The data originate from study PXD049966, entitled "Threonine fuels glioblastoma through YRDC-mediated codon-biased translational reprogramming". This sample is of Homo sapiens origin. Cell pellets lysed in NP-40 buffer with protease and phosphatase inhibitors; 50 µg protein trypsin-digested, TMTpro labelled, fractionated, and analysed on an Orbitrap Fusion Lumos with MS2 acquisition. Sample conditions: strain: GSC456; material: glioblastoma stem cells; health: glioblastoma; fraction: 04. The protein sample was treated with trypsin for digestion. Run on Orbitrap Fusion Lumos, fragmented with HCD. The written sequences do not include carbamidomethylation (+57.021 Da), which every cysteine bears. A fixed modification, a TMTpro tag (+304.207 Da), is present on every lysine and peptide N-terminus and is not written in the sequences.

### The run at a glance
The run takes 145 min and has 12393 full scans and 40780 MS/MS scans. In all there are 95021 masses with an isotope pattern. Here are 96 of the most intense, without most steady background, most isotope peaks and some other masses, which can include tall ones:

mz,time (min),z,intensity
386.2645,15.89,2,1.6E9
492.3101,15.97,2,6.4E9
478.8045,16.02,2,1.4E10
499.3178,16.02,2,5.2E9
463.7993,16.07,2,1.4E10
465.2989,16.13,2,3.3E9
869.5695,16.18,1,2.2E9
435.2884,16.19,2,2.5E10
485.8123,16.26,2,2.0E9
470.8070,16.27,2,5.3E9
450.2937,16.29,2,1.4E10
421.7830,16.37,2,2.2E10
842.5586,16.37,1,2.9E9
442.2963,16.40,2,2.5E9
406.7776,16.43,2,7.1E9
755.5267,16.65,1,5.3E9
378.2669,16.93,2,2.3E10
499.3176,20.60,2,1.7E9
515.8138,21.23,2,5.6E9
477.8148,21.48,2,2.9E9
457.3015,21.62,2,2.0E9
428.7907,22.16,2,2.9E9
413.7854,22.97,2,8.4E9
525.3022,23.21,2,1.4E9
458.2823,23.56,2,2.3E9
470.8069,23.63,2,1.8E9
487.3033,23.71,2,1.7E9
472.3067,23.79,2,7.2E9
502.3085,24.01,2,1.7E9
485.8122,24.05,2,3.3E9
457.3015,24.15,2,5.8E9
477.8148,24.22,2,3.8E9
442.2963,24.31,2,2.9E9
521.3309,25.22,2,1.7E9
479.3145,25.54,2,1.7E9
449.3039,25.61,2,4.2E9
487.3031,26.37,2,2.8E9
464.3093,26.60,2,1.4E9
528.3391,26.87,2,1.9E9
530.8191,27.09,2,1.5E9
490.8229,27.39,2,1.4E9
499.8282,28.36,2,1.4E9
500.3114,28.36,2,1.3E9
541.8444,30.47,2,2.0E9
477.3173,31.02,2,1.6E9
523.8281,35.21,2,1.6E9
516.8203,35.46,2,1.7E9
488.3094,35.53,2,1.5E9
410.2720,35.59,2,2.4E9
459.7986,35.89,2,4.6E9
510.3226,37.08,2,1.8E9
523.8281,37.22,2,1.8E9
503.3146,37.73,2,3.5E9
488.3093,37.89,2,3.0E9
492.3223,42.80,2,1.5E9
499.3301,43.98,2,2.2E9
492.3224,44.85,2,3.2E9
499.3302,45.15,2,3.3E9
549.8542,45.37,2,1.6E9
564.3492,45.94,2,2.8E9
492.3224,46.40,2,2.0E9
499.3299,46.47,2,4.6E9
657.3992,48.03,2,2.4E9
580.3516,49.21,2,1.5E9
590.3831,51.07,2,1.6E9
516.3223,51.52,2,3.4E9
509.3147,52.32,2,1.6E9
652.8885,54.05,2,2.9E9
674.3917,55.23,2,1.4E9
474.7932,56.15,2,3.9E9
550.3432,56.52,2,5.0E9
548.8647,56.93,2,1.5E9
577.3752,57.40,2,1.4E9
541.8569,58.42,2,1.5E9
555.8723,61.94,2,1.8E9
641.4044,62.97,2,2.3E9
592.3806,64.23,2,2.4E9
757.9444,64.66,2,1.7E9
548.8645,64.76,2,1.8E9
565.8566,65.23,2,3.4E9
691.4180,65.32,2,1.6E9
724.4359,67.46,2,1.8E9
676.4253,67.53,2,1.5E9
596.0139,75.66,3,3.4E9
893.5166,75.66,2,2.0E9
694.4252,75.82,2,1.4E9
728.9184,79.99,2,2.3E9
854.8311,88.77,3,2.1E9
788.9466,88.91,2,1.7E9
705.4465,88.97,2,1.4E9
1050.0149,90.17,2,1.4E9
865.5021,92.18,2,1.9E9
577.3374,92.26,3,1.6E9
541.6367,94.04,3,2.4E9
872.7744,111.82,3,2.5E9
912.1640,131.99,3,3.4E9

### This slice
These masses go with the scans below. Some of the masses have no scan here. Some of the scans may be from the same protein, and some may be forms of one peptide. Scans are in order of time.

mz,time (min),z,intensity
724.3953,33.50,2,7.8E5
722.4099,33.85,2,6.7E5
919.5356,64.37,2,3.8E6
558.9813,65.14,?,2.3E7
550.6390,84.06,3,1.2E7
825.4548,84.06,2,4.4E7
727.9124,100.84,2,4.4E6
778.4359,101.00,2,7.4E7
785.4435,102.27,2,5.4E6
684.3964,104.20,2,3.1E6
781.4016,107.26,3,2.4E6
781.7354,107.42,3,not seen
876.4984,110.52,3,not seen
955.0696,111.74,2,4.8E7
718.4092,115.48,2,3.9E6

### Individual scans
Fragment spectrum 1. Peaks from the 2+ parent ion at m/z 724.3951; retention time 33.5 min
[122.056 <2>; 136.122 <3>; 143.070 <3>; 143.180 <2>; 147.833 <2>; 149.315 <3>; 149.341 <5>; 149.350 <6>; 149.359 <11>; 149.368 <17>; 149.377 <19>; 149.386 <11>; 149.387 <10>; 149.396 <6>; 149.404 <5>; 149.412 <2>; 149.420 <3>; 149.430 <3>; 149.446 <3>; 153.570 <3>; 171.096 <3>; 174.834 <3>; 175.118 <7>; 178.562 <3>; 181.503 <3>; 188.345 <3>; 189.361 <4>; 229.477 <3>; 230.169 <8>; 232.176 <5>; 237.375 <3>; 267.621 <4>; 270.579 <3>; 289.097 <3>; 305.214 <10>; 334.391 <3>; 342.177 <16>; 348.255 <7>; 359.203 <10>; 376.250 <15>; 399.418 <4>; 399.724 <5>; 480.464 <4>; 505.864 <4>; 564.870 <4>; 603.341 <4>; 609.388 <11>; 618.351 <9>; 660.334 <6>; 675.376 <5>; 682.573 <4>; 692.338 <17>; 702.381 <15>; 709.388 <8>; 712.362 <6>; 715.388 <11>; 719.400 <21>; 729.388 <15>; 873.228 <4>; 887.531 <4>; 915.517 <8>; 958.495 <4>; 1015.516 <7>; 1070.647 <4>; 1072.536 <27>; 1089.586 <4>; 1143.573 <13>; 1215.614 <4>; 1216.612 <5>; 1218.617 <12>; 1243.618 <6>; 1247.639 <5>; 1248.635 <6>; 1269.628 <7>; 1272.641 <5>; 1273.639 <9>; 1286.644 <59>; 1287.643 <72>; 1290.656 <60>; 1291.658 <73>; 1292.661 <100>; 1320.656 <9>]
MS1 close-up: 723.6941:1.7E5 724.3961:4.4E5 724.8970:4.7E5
Identified fragments:
y1 175.118
y3 359.203
y7 729.388
y10 958.495
y11 1015.516
y12 1072.536
b1 376.250
b5 618.351
b6 719.400
b8 915.517
b10 1089.586
y3-NH3 342.177
y7-NH3 712.362
a1 348.255
a8 887.531
prec-H2O++ 715.388
cleaved tag 305.214
Matches:
1. AGGGATPVSSPSR | 0.99
Source protein: Microtubule cross-linking factor 1 (MTCL1, Q9Y4B5)

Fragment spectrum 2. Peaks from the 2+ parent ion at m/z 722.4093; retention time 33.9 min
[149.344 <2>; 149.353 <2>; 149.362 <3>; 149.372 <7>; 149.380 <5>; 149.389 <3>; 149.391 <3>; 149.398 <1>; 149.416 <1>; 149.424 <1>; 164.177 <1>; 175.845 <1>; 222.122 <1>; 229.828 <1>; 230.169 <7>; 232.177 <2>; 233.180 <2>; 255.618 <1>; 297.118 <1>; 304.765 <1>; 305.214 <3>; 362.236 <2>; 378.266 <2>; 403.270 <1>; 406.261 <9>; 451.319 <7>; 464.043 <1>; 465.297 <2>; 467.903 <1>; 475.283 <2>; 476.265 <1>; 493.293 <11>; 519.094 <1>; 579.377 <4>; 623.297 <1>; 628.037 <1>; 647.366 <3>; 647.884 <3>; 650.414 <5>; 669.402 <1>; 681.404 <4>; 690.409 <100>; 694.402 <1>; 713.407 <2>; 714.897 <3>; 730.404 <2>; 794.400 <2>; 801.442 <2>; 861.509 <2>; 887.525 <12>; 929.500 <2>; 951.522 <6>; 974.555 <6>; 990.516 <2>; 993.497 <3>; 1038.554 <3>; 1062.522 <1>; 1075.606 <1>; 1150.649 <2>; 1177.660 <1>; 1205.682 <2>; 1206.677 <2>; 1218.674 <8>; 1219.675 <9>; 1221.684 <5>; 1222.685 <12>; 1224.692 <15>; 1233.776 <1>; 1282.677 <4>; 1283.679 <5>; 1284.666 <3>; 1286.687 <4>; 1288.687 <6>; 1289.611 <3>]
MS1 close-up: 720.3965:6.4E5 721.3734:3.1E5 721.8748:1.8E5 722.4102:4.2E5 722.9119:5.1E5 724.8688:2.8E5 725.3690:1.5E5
Identified fragments:
y1 451.319
y2 579.377
y3 650.414
y6 951.522
y6++ 476.265
y7 1038.554
b1 406.261
b2 493.293
b4 647.366
b5 794.400
b7 993.497
y6-CH4SO 887.525
y7-CH4SO 974.555
b2-H2O 475.283
b5-CH4SO 730.404
b6-CH4SO 801.442
b7-CH4SO 929.500
a1 378.266
a2 465.297
prec-CH4SO++ 690.409
prec-H2O++ 713.407
cleaved tag 305.214
Matches:
1. TSPGM(ox)AQK | 0.99
Source protein: Microtubule cross-linking factor 1 (MTCL1, Q9Y4B5)

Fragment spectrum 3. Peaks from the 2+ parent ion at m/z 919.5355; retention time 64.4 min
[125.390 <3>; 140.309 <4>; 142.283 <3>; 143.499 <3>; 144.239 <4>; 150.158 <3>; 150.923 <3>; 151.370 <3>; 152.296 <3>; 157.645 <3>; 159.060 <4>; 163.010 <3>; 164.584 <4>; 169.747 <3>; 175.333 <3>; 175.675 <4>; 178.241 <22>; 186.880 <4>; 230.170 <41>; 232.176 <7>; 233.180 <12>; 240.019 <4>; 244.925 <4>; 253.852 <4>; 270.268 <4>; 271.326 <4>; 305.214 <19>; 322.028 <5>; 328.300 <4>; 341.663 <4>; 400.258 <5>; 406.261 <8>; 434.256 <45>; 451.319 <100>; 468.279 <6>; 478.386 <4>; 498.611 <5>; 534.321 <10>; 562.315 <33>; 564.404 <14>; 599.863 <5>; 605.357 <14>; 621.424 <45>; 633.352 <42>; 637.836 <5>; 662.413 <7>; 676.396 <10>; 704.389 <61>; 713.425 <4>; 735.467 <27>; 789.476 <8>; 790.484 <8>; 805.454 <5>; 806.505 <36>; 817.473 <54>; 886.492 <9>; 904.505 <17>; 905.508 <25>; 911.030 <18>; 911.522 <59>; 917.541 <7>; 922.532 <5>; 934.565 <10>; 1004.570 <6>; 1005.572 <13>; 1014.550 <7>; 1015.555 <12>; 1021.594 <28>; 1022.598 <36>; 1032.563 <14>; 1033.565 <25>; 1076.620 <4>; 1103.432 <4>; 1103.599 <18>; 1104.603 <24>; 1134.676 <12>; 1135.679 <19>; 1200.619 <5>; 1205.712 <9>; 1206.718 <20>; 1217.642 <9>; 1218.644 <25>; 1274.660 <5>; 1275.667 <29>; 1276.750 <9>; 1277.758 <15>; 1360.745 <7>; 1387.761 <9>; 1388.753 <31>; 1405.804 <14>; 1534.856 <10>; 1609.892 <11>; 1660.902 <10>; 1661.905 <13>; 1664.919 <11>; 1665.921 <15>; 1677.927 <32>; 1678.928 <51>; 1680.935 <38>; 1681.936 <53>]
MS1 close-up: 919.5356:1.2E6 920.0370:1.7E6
Identified fragments:
y1 451.319
y2 564.404
y3 621.424
y4 735.467
y5 806.505
y6 934.565
y7 1021.594
y8 1134.676
y9 1205.712
y10 1276.750
b1 434.256
b2 562.315
b3 633.352
b4 704.389
b5 817.473
b6 904.505
b7 1032.563
b8 1103.599
b9 1217.642
b10 1274.660
y5-NH3 789.476
y6-NH3 917.541
y7-NH3 1004.570
b6-H2O 886.492
b7-H2O 1014.550
b9-NH3 1200.619
a1 406.261
a2 534.321
a3 605.357
a4 676.396
cleaved tag 305.214
b8 isotope 1104.603
Matches:
1. EQAALSQANGIK | 0.99
Source protein: Tripartite motif-containing protein 16-like protein (TRIM16L, Q309B1) (or a close relative)

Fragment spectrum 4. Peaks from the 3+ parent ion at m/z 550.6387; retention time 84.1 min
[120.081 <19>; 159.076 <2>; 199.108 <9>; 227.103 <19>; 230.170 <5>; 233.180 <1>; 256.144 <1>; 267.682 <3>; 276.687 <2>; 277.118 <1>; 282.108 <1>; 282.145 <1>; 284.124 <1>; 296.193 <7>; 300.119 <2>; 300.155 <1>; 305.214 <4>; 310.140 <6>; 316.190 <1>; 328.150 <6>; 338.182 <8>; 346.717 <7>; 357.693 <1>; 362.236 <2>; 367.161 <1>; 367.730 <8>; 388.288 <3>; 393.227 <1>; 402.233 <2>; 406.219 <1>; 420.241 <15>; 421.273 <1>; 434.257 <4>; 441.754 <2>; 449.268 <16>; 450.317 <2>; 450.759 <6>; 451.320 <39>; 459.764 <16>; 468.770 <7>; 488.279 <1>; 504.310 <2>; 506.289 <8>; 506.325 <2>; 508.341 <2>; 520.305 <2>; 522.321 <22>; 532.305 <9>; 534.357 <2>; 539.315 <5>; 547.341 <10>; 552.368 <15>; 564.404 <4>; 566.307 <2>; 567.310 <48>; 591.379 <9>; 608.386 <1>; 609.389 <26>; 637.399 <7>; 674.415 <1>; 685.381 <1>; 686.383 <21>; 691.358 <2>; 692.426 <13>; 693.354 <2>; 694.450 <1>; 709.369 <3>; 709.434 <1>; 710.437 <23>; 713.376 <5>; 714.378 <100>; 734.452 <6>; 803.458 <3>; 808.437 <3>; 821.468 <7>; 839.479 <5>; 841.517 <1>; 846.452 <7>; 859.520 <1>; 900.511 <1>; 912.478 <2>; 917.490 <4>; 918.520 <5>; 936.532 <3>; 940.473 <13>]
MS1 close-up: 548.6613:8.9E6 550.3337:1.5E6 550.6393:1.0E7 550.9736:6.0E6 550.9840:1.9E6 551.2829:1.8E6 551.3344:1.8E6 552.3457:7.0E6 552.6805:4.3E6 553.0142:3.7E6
Identified fragments:
y1 451.320
y2 552.368
y2++ 276.687
y3 609.389
y4 710.437
y5 839.479
y6 936.532
y6++ 468.770
b1 420.241
b2 567.310
b3 714.378
b5 940.473
y2-H2O 534.357
y2-H2O++ 267.682
y3-H2O 591.379
y3-H2O++ 296.193
y4-H2O 692.426
y4-H2O++ 346.717
y5-H2O 821.468
y6-H2O 918.520
y6-H2O++ 459.764
a2 539.315
a3 686.383
a5 912.478
TG internal 159.076
PE-CO internal 199.108
PE internal 227.103
PET-H2O internal 310.140
PET internal 328.150
imm(F) 120.081
cleaved tag 305.214
Matches:
1. DFFPETGTK | 0.99
Source protein: Tyrosine--tRNA ligase, mitochondrial (YARS2, Q9Y2Z4)

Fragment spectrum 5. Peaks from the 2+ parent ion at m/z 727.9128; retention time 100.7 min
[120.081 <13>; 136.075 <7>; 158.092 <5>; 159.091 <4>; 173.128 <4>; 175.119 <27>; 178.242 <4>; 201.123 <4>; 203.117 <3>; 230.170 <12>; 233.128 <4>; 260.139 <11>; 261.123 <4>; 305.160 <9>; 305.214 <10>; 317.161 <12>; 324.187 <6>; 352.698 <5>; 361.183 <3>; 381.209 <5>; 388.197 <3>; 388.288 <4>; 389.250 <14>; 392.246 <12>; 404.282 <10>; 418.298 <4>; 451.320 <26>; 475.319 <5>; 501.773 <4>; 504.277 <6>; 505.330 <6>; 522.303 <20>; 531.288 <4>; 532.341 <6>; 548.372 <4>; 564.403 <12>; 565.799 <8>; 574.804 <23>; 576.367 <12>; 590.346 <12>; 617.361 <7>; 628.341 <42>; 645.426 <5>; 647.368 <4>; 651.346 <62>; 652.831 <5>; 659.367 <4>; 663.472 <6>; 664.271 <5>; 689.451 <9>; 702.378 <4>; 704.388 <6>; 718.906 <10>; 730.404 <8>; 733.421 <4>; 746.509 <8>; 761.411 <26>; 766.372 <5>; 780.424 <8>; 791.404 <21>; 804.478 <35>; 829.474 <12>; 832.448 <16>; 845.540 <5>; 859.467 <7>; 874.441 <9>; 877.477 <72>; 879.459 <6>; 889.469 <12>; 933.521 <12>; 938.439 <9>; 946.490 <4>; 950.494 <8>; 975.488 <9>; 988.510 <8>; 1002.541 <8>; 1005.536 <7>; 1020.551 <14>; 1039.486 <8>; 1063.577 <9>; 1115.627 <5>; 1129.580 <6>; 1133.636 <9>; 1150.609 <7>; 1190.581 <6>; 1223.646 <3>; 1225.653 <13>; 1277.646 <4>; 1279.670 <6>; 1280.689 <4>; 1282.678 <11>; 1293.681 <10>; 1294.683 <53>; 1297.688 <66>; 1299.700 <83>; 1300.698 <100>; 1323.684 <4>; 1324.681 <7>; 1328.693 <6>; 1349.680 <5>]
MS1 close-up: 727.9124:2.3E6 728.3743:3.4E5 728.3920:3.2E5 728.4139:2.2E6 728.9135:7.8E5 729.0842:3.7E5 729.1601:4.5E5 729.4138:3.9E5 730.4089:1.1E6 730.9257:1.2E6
Identified fragments:
y1 175.119
y4 522.303
y5 651.346
y6 766.372
y7 879.459
y8 950.494
y9 1063.577
b1 392.246
b2 505.330
b3 576.367
b4 689.451
b5 804.478
b6 933.521
b7 1020.551
b8 1133.636
y1-NH3 158.092
y2-NH3 305.160
b7-H2O 1002.541
b8-H2O 1115.627
a3 548.372
prec-H2O++ 718.906
imm(F) 120.081
cleaved tag 305.214
Matches:
1. SLALDESLFR | 0.99
Source protein: Polyadenylate-binding protein 2 (PABPN1, Q86U42) (or a close relative)

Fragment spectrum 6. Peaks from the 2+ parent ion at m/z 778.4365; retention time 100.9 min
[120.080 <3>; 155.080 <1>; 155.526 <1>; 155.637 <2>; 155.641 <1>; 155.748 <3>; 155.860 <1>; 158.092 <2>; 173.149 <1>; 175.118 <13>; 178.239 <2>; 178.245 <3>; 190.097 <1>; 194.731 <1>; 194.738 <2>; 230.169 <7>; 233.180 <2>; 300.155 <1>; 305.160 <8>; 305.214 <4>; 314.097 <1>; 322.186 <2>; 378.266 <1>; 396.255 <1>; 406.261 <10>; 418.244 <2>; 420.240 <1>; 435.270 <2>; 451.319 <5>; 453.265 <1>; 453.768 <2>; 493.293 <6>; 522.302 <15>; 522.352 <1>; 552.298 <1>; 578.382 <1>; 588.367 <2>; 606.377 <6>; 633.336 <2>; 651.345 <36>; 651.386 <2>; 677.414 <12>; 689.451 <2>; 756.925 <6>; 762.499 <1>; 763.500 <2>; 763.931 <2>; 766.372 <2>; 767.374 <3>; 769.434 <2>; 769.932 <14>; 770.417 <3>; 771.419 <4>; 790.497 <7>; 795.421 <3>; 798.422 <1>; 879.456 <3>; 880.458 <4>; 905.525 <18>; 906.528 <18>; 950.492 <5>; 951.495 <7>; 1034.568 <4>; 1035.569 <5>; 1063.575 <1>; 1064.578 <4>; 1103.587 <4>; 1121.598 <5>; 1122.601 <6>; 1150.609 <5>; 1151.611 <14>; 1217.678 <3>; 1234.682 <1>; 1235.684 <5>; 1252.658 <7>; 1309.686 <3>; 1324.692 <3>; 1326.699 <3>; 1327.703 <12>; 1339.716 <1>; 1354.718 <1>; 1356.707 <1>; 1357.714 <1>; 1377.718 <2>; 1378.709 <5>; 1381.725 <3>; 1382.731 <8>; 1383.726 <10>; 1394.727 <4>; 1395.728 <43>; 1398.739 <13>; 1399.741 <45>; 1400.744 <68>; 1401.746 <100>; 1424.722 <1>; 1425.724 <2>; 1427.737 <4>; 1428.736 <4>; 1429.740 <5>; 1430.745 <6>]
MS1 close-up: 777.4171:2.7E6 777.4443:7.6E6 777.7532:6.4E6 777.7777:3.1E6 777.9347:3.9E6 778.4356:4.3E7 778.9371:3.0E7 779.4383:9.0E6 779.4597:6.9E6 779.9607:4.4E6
Compared with scan 5, the neutral mass is about 101.05 Da heavier. Shared peaks include scan 5's y1, y4, y5, y6, y7, y8 and y9. Moved by the same mass: that scan's b1 to 493.293 (b2 here), b2 to 606.377 (b3 here), b3 to 677.414 (b4 here), b4 to 790.497 (b5 here), b5 to 905.525 (b6 here).
Identified fragments:
y1 175.118
y2 322.186
y3 435.270
y4 522.302
y5 651.345
y6 766.372
y7 879.456
y8 950.492
y9 1063.575
y10 1150.609
b1 406.261
b2 493.293
b3 606.377
b4 677.414
b5 790.497
b6 905.525
b7 1034.568
b8 1121.598
b9 1234.682
y1-NH3 158.092
y2-NH3 305.160
y3-NH3 418.244
y5-H2O 633.336
b3-H2O 588.367
b8-H2O 1103.587
a1 378.266
a3 578.382
a5 762.499
prec-H2O++ 769.434
ALD internal 300.155
imm(F) 120.080
cleaved tag 305.214
b6 isotope 906.528
b7 isotope 1035.569
b8 isotope 1122.601
Matches:
1. TSLALDESLFR | 0.99
Source protein: Polyadenylate-binding protein 2 (PABPN1, Q86U42) (or a close relative)

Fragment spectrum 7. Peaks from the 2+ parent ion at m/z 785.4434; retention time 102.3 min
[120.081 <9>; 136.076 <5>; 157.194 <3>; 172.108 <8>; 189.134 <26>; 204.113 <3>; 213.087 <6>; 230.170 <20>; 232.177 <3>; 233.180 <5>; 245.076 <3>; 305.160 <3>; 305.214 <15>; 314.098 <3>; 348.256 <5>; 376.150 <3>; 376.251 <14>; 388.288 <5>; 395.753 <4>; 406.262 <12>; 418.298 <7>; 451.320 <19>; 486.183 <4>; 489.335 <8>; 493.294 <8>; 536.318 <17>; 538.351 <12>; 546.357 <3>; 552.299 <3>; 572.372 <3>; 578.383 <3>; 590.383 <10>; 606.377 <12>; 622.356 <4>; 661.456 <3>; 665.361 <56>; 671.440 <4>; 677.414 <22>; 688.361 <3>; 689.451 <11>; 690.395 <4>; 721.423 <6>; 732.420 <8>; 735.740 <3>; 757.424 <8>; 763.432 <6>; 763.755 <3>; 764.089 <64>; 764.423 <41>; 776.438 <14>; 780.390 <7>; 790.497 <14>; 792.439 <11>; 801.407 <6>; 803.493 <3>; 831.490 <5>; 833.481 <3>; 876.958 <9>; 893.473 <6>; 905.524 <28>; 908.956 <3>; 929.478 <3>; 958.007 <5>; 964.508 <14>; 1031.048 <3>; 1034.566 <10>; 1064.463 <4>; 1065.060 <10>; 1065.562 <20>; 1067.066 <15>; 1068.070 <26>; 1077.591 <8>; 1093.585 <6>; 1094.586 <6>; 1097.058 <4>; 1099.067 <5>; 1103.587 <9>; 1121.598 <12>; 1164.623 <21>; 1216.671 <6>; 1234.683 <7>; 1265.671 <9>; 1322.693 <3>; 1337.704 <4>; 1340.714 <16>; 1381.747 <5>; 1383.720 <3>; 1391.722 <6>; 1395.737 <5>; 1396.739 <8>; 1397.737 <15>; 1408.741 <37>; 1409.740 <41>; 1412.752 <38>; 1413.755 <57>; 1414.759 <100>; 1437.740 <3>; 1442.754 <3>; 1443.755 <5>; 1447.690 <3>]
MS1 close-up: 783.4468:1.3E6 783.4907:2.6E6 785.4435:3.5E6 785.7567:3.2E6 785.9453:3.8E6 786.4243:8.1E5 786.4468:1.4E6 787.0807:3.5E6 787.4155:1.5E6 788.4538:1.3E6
Relative to scan 6, this peptide measures about 14.01 Da heavier. Recurring here: that scan's b2, b3, b4, b5, b6, b7, b8 and b9. Moved by the same mass: that scan's y1 to 189.134, y4 to 536.318, y5 to 665.361, y6 to 780.390, y7 to 893.473.
Identified fragments:
y1 189.134
y4 536.318
y5 665.361
y6 780.390
y7 893.473
y8 964.508
y9 1077.591
y10 1164.623
b1 406.262
b2 493.294
b3 606.377
b4 677.414
b5 790.497
b6 905.524
b7 1034.566
b8 1121.598
b9 1234.683
b10 1381.747
y1-NH3 172.108
b8-H2O 1103.587
b9-H2O 1216.671
a3 578.383
prec-H2O++ 776.438
imm(F) 120.081
cleaved tag 305.214
Matches:
1. TSLALDESLFR(me) | 0.90
Source protein: Polyadenylate-binding protein 2 (PABPN1, Q86U42) (or a close relative)

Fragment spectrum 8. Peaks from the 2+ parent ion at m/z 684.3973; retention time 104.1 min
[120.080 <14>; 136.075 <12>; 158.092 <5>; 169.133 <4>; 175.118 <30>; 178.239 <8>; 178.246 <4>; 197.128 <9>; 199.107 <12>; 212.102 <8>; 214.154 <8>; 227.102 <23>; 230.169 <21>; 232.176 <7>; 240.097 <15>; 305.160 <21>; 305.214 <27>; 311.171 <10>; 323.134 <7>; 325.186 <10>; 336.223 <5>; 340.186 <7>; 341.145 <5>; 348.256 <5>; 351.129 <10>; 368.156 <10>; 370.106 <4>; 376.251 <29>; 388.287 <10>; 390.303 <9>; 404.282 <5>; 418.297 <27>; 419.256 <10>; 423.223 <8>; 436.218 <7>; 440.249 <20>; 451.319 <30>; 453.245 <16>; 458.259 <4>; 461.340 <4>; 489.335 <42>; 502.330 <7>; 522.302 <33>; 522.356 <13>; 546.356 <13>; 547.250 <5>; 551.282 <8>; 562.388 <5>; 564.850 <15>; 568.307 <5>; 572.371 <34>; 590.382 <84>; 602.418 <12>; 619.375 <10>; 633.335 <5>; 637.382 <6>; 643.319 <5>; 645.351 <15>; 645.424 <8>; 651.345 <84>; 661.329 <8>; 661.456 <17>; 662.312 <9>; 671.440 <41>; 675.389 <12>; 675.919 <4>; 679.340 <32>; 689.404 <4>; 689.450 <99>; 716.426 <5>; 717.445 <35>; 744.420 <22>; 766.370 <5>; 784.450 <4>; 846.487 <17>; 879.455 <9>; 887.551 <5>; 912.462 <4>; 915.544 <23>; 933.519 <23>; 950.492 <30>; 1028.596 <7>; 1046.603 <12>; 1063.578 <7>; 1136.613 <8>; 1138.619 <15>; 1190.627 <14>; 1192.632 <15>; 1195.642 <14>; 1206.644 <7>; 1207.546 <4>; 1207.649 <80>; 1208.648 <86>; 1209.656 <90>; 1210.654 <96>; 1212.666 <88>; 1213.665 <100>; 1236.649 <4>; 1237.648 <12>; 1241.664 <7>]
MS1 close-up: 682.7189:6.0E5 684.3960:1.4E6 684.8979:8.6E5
Relative to scan 5, the neutral mass is about 87.03 Da lighter. Recurring here: that scan's y1, y4, y5, y6, y7 and y8. Moved by the same mass: scan 5's b2 to 418.297 (b1 here), b3 to 489.335 (b2 here), b4 to 602.418 (b3 here), b5 to 717.445 (b4 here), b6 to 846.487 (b5 here).
Identified fragments:
y1 175.118
y4 522.302
y5 651.345
y6 766.370
y7 879.455
y8 950.492
b1 418.297
b2 489.335
b3 602.418
b4 717.445
b5 846.487
b6 933.519
b7 1046.603
y1-NH3 158.092
y2-NH3 305.160
y5-H2O 633.335
b7-H2O 1028.596
a1 390.303
a2 461.340
a4 689.450
prec-H2O++ 675.389
imm(F) 120.080
cleaved tag 305.214
Matches:
1. LALDESLFR | 0.99
Source protein: Polyadenylate-binding protein 2 (PABPN1, Q86U42) (or a close relative)

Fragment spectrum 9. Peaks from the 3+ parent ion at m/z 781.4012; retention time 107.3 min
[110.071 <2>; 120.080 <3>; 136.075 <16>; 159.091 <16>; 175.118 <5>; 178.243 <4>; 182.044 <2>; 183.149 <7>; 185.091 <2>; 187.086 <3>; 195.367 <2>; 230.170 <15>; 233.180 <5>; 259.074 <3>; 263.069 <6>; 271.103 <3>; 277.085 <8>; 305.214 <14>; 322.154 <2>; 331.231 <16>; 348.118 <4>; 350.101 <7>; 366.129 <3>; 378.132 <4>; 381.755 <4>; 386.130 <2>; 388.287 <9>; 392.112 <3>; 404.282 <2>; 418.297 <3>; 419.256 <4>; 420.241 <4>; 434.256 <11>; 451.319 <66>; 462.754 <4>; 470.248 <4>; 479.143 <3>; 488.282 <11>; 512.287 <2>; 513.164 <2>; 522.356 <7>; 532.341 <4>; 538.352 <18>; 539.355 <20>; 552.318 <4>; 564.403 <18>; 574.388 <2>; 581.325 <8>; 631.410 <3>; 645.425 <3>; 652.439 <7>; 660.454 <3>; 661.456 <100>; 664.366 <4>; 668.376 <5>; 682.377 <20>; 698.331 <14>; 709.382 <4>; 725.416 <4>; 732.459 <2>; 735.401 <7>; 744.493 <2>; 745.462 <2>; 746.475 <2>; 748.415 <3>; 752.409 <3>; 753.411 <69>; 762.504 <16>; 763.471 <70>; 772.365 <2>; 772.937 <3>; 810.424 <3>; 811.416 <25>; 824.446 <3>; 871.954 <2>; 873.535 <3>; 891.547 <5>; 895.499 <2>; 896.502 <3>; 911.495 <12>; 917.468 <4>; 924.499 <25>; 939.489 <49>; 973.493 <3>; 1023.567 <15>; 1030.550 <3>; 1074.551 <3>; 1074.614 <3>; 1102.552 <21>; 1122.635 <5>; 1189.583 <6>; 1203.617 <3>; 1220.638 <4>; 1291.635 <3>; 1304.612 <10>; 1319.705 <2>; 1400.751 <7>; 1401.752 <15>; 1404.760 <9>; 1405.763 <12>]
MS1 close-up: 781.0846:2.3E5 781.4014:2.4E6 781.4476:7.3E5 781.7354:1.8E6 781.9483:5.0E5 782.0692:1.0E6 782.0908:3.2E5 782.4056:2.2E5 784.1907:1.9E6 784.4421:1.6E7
Identified fragments:
y1 451.319
y2 564.403
y3 661.456
y3++ 331.231
y4 762.504
y4++ 381.755
y5 891.547
b1 434.256
b2 581.325
b3 682.377
b4 753.411
b5 939.489
b6 1102.552
b7 1189.583
b8 1304.612
y4-H2O 744.493
y5-H2O 873.535
b3-H2O 664.366
b4-H2O 735.401
a4 725.416
a5 911.495
a6 1074.551
M(ox)E-H2O internal 259.074
DM(ox) internal 263.069
M(ox)E internal 277.085
YSD-H2O internal 348.118
SDM(ox) internal 350.101
YSD internal 366.129
M(ox)ET internal 378.132
DM(ox)E internal 392.112
SDM(ox)E internal 479.143
YSDM(ox) internal 513.164
imm(F) 120.080
imm(Y) 136.075
imm(W) 159.091
cleaved tag 305.214
Matches:
1. EFTAWYSDM(ox)ETPLK | 0.99
Source protein: Tripartite motif-containing protein 16-like protein (TRIM16L, Q309B1) (or a close relative)

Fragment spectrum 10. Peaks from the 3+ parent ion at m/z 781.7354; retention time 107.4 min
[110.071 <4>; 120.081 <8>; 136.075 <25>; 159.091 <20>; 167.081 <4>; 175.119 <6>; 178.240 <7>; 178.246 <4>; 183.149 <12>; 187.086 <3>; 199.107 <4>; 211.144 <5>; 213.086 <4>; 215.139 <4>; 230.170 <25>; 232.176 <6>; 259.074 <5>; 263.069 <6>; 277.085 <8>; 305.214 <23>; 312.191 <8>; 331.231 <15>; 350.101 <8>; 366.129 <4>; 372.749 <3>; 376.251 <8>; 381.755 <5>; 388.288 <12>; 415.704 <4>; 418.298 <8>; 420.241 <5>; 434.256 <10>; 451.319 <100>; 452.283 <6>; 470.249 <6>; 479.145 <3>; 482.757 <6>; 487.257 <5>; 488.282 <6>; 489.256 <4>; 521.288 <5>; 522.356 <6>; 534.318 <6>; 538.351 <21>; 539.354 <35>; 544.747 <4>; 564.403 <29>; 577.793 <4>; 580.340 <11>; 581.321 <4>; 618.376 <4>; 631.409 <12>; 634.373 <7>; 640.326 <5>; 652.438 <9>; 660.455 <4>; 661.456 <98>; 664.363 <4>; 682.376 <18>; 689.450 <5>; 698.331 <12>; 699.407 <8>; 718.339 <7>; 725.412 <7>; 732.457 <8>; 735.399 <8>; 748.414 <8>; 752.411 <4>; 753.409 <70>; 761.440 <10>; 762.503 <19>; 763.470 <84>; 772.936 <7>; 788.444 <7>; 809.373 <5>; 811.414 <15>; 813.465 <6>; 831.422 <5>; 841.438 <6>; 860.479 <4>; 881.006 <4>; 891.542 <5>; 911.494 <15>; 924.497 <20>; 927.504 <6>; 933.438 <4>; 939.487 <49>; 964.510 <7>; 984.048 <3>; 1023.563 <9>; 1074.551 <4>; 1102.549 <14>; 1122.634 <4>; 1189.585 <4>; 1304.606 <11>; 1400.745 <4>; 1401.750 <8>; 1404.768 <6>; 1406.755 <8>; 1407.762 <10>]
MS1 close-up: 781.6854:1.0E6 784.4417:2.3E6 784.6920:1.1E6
Identified fragments:
y1 451.319
y2 564.403
y3 661.456
y3++ 331.231
y4 762.503
y4++ 381.755
y5 891.542
b1 434.256
b2 581.321
b3 682.376
b4 753.409
b5 939.487
b6 1102.549
b7 1189.585
b8 1304.606
y4-H2O++ 372.749
b3-H2O 664.363
b4-H2O 735.399
a4 725.412
a5 911.494
a6 1074.551
PL-CO internal 183.149
TP internal 199.107
PL internal 211.144
M(ox)E-H2O internal 259.074
DM(ox) internal 263.069
M(ox)E internal 277.085
TPL internal 312.191
SDM(ox) internal 350.101
YSD internal 366.129
SDM(ox)E internal 479.145
imm(F) 120.081
imm(Y) 136.075
imm(W) 159.091
cleaved tag 305.214
Matches:
1. EFTAWYSDM(ox)ETPLK picked at isotope +1 | 0.99
Source protein: Tripartite motif-containing protein 16-like protein (TRIM16L, Q309B1) (or a close relative)

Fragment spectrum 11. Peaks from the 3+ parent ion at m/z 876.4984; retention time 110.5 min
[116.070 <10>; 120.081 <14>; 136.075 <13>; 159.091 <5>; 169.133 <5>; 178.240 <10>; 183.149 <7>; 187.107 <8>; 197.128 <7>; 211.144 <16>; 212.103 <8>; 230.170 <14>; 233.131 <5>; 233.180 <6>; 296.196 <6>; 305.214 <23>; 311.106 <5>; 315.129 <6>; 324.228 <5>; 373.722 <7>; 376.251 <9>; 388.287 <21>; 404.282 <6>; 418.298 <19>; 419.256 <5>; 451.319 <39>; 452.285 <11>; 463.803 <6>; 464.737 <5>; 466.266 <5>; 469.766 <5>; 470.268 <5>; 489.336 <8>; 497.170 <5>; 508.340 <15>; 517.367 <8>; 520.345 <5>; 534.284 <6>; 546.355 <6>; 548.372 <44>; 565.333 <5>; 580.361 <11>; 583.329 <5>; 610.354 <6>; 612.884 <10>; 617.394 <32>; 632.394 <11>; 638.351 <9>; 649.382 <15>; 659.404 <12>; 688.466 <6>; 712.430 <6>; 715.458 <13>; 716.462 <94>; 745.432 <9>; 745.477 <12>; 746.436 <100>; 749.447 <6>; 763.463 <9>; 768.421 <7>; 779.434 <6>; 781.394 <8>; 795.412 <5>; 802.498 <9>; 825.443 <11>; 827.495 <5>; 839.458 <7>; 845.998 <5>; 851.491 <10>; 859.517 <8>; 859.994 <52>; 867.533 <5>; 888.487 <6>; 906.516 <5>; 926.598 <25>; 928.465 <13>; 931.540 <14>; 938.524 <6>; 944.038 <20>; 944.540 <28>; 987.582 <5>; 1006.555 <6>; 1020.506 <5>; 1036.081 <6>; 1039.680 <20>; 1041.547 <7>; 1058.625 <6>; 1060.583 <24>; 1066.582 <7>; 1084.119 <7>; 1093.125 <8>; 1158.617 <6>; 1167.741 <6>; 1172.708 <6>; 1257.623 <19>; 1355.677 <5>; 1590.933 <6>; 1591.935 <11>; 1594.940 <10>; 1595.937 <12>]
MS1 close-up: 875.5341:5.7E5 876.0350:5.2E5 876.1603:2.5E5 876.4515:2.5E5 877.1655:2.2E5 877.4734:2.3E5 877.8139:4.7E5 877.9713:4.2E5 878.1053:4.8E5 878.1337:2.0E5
Identified fragments:
y1 116.070
y2 187.107
b1 418.298
b2 517.367
b3 632.394
b4 745.477
b5 802.498
b6 931.540
b7 1060.583
b10++ 859.994
b12++ 944.038
b14++ 1036.081
b15-NH3++ 1084.119
cleaved tag 305.214
b12++ isotope 944.540
Matches:
1. IVDLGEEPEKPAPSLVGTAP | 0.99
Source protein: Tripartite motif-containing protein 16-like protein (TRIM16L, Q309B1) (or a close relative)

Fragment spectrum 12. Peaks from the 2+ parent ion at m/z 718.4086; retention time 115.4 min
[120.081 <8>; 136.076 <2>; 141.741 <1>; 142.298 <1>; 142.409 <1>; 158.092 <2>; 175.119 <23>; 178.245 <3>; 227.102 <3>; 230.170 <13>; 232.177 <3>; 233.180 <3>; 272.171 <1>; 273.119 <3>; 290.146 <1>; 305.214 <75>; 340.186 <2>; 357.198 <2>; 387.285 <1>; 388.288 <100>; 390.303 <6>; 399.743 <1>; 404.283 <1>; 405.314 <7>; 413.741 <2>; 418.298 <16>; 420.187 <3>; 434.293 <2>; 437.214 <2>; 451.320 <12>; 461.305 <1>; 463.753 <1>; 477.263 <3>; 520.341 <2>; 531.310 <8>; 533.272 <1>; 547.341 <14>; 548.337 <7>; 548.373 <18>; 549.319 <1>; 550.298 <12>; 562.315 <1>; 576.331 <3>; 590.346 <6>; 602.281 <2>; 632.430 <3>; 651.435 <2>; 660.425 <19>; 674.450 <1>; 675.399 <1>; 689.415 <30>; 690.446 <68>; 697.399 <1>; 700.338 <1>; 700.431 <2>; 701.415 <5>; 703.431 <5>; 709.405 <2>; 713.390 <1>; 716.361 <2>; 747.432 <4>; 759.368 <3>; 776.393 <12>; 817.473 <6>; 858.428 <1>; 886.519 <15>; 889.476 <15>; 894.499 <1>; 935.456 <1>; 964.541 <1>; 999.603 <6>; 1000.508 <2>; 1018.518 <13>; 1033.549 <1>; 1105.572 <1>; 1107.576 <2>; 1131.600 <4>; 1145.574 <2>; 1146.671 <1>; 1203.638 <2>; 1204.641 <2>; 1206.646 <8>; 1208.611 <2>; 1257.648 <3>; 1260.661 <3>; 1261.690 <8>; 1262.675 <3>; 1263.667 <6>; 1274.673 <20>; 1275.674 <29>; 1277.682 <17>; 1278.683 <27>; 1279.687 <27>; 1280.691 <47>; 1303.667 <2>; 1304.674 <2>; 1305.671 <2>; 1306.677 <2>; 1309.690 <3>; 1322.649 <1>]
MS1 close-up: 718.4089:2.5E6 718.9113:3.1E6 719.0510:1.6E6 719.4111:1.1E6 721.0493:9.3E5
Identified fragments:
y1 175.119
y2 290.146
y3 437.214
y4 550.298
y6 776.393
y7 889.476
y8 1018.518
b1 418.298
b2 547.341
b3 660.425
b5 886.519
b6 999.603
b7 1146.671
b8 1261.690
y1-NH3 158.092
y2-NH3 273.119
y3-NH3 420.187
y4-NH3 533.272
y6-NH3 759.368
y8-H2O 1000.508
a1 390.303
a3 632.430
prec-H2O++ 709.405
ELP internal 340.186
PELFD internal 602.281
imm(F) 120.081
cleaved tag 305.214
Matches:
1. IELPELFDR | 0.99
Source protein: Tyrosine--tRNA ligase, mitochondrial (YARS2, Q9Y2Z4)
Likely interfering peptide: ISQNFLSSINEEITPR [z=3] - y2 272.171, b4 747.432, y7 858.428, b5 894.499, y10 1145.574

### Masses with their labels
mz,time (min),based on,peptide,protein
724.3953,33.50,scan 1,AGGGATPVSSPSR,MTCL1
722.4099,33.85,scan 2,TSPGM(ox)AQK,MTCL1
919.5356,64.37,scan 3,EQAALSQANGIK,TRIM16L (or a close relative)
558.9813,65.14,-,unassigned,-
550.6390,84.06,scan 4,DFFPETGTK,YARS2
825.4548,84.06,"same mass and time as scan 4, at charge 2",DFFPETGTK,YARS2
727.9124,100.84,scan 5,SLALDESLFR,PABPN1 (or a close relative)
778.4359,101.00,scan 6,TSLALDESLFR,PABPN1 (or a close relative)
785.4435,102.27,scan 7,TSLALDESLFR(me),PABPN1 (or a close relative)
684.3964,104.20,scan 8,LALDESLFR,PABPN1 (or a close relative)
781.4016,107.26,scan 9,EFTAWYSDM(ox)ETPLK,TRIM16L (or a close relative)
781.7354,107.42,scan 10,EFTAWYSDM(ox)ETPLK picked at isotope +1,TRIM16L (or a close relative)
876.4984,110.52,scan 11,IVDLGEEPEKPAPSLVGTAP,TRIM16L (or a close relative)
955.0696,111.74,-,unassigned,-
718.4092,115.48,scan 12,IELPELFDR,YARS2

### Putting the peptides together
- Scans 1 and 2: 2 peptides of Microtubule cross-linking factor 1 (MTCL1, Q9Y4B5). These scans cover residues 1670-1682 and 1729-1736 of its 1905 residues.
- Scans 3, 9, 10 and 11: 3 peptides of Tripartite motif-containing protein 16-like protein (TRIM16L, Q309B1). These scans cover residues 25-36, 259-272 and 329-348 of its 348 residues. Each could also come from a close relative.
- Scans 4 and 12: 2 peptides of Tyrosine--tRNA ligase, mitochondrial (YARS2, Q9Y2Z4). These scans cover residues 50-67 of its 477 residues.
- Scans 5, 6, 7 and 8: 3 peptides of Polyadenylate-binding protein 2 (PABPN1, Q86U42). These scans cover residues 228-238 of its 306 residues. Each could also come from a close relative.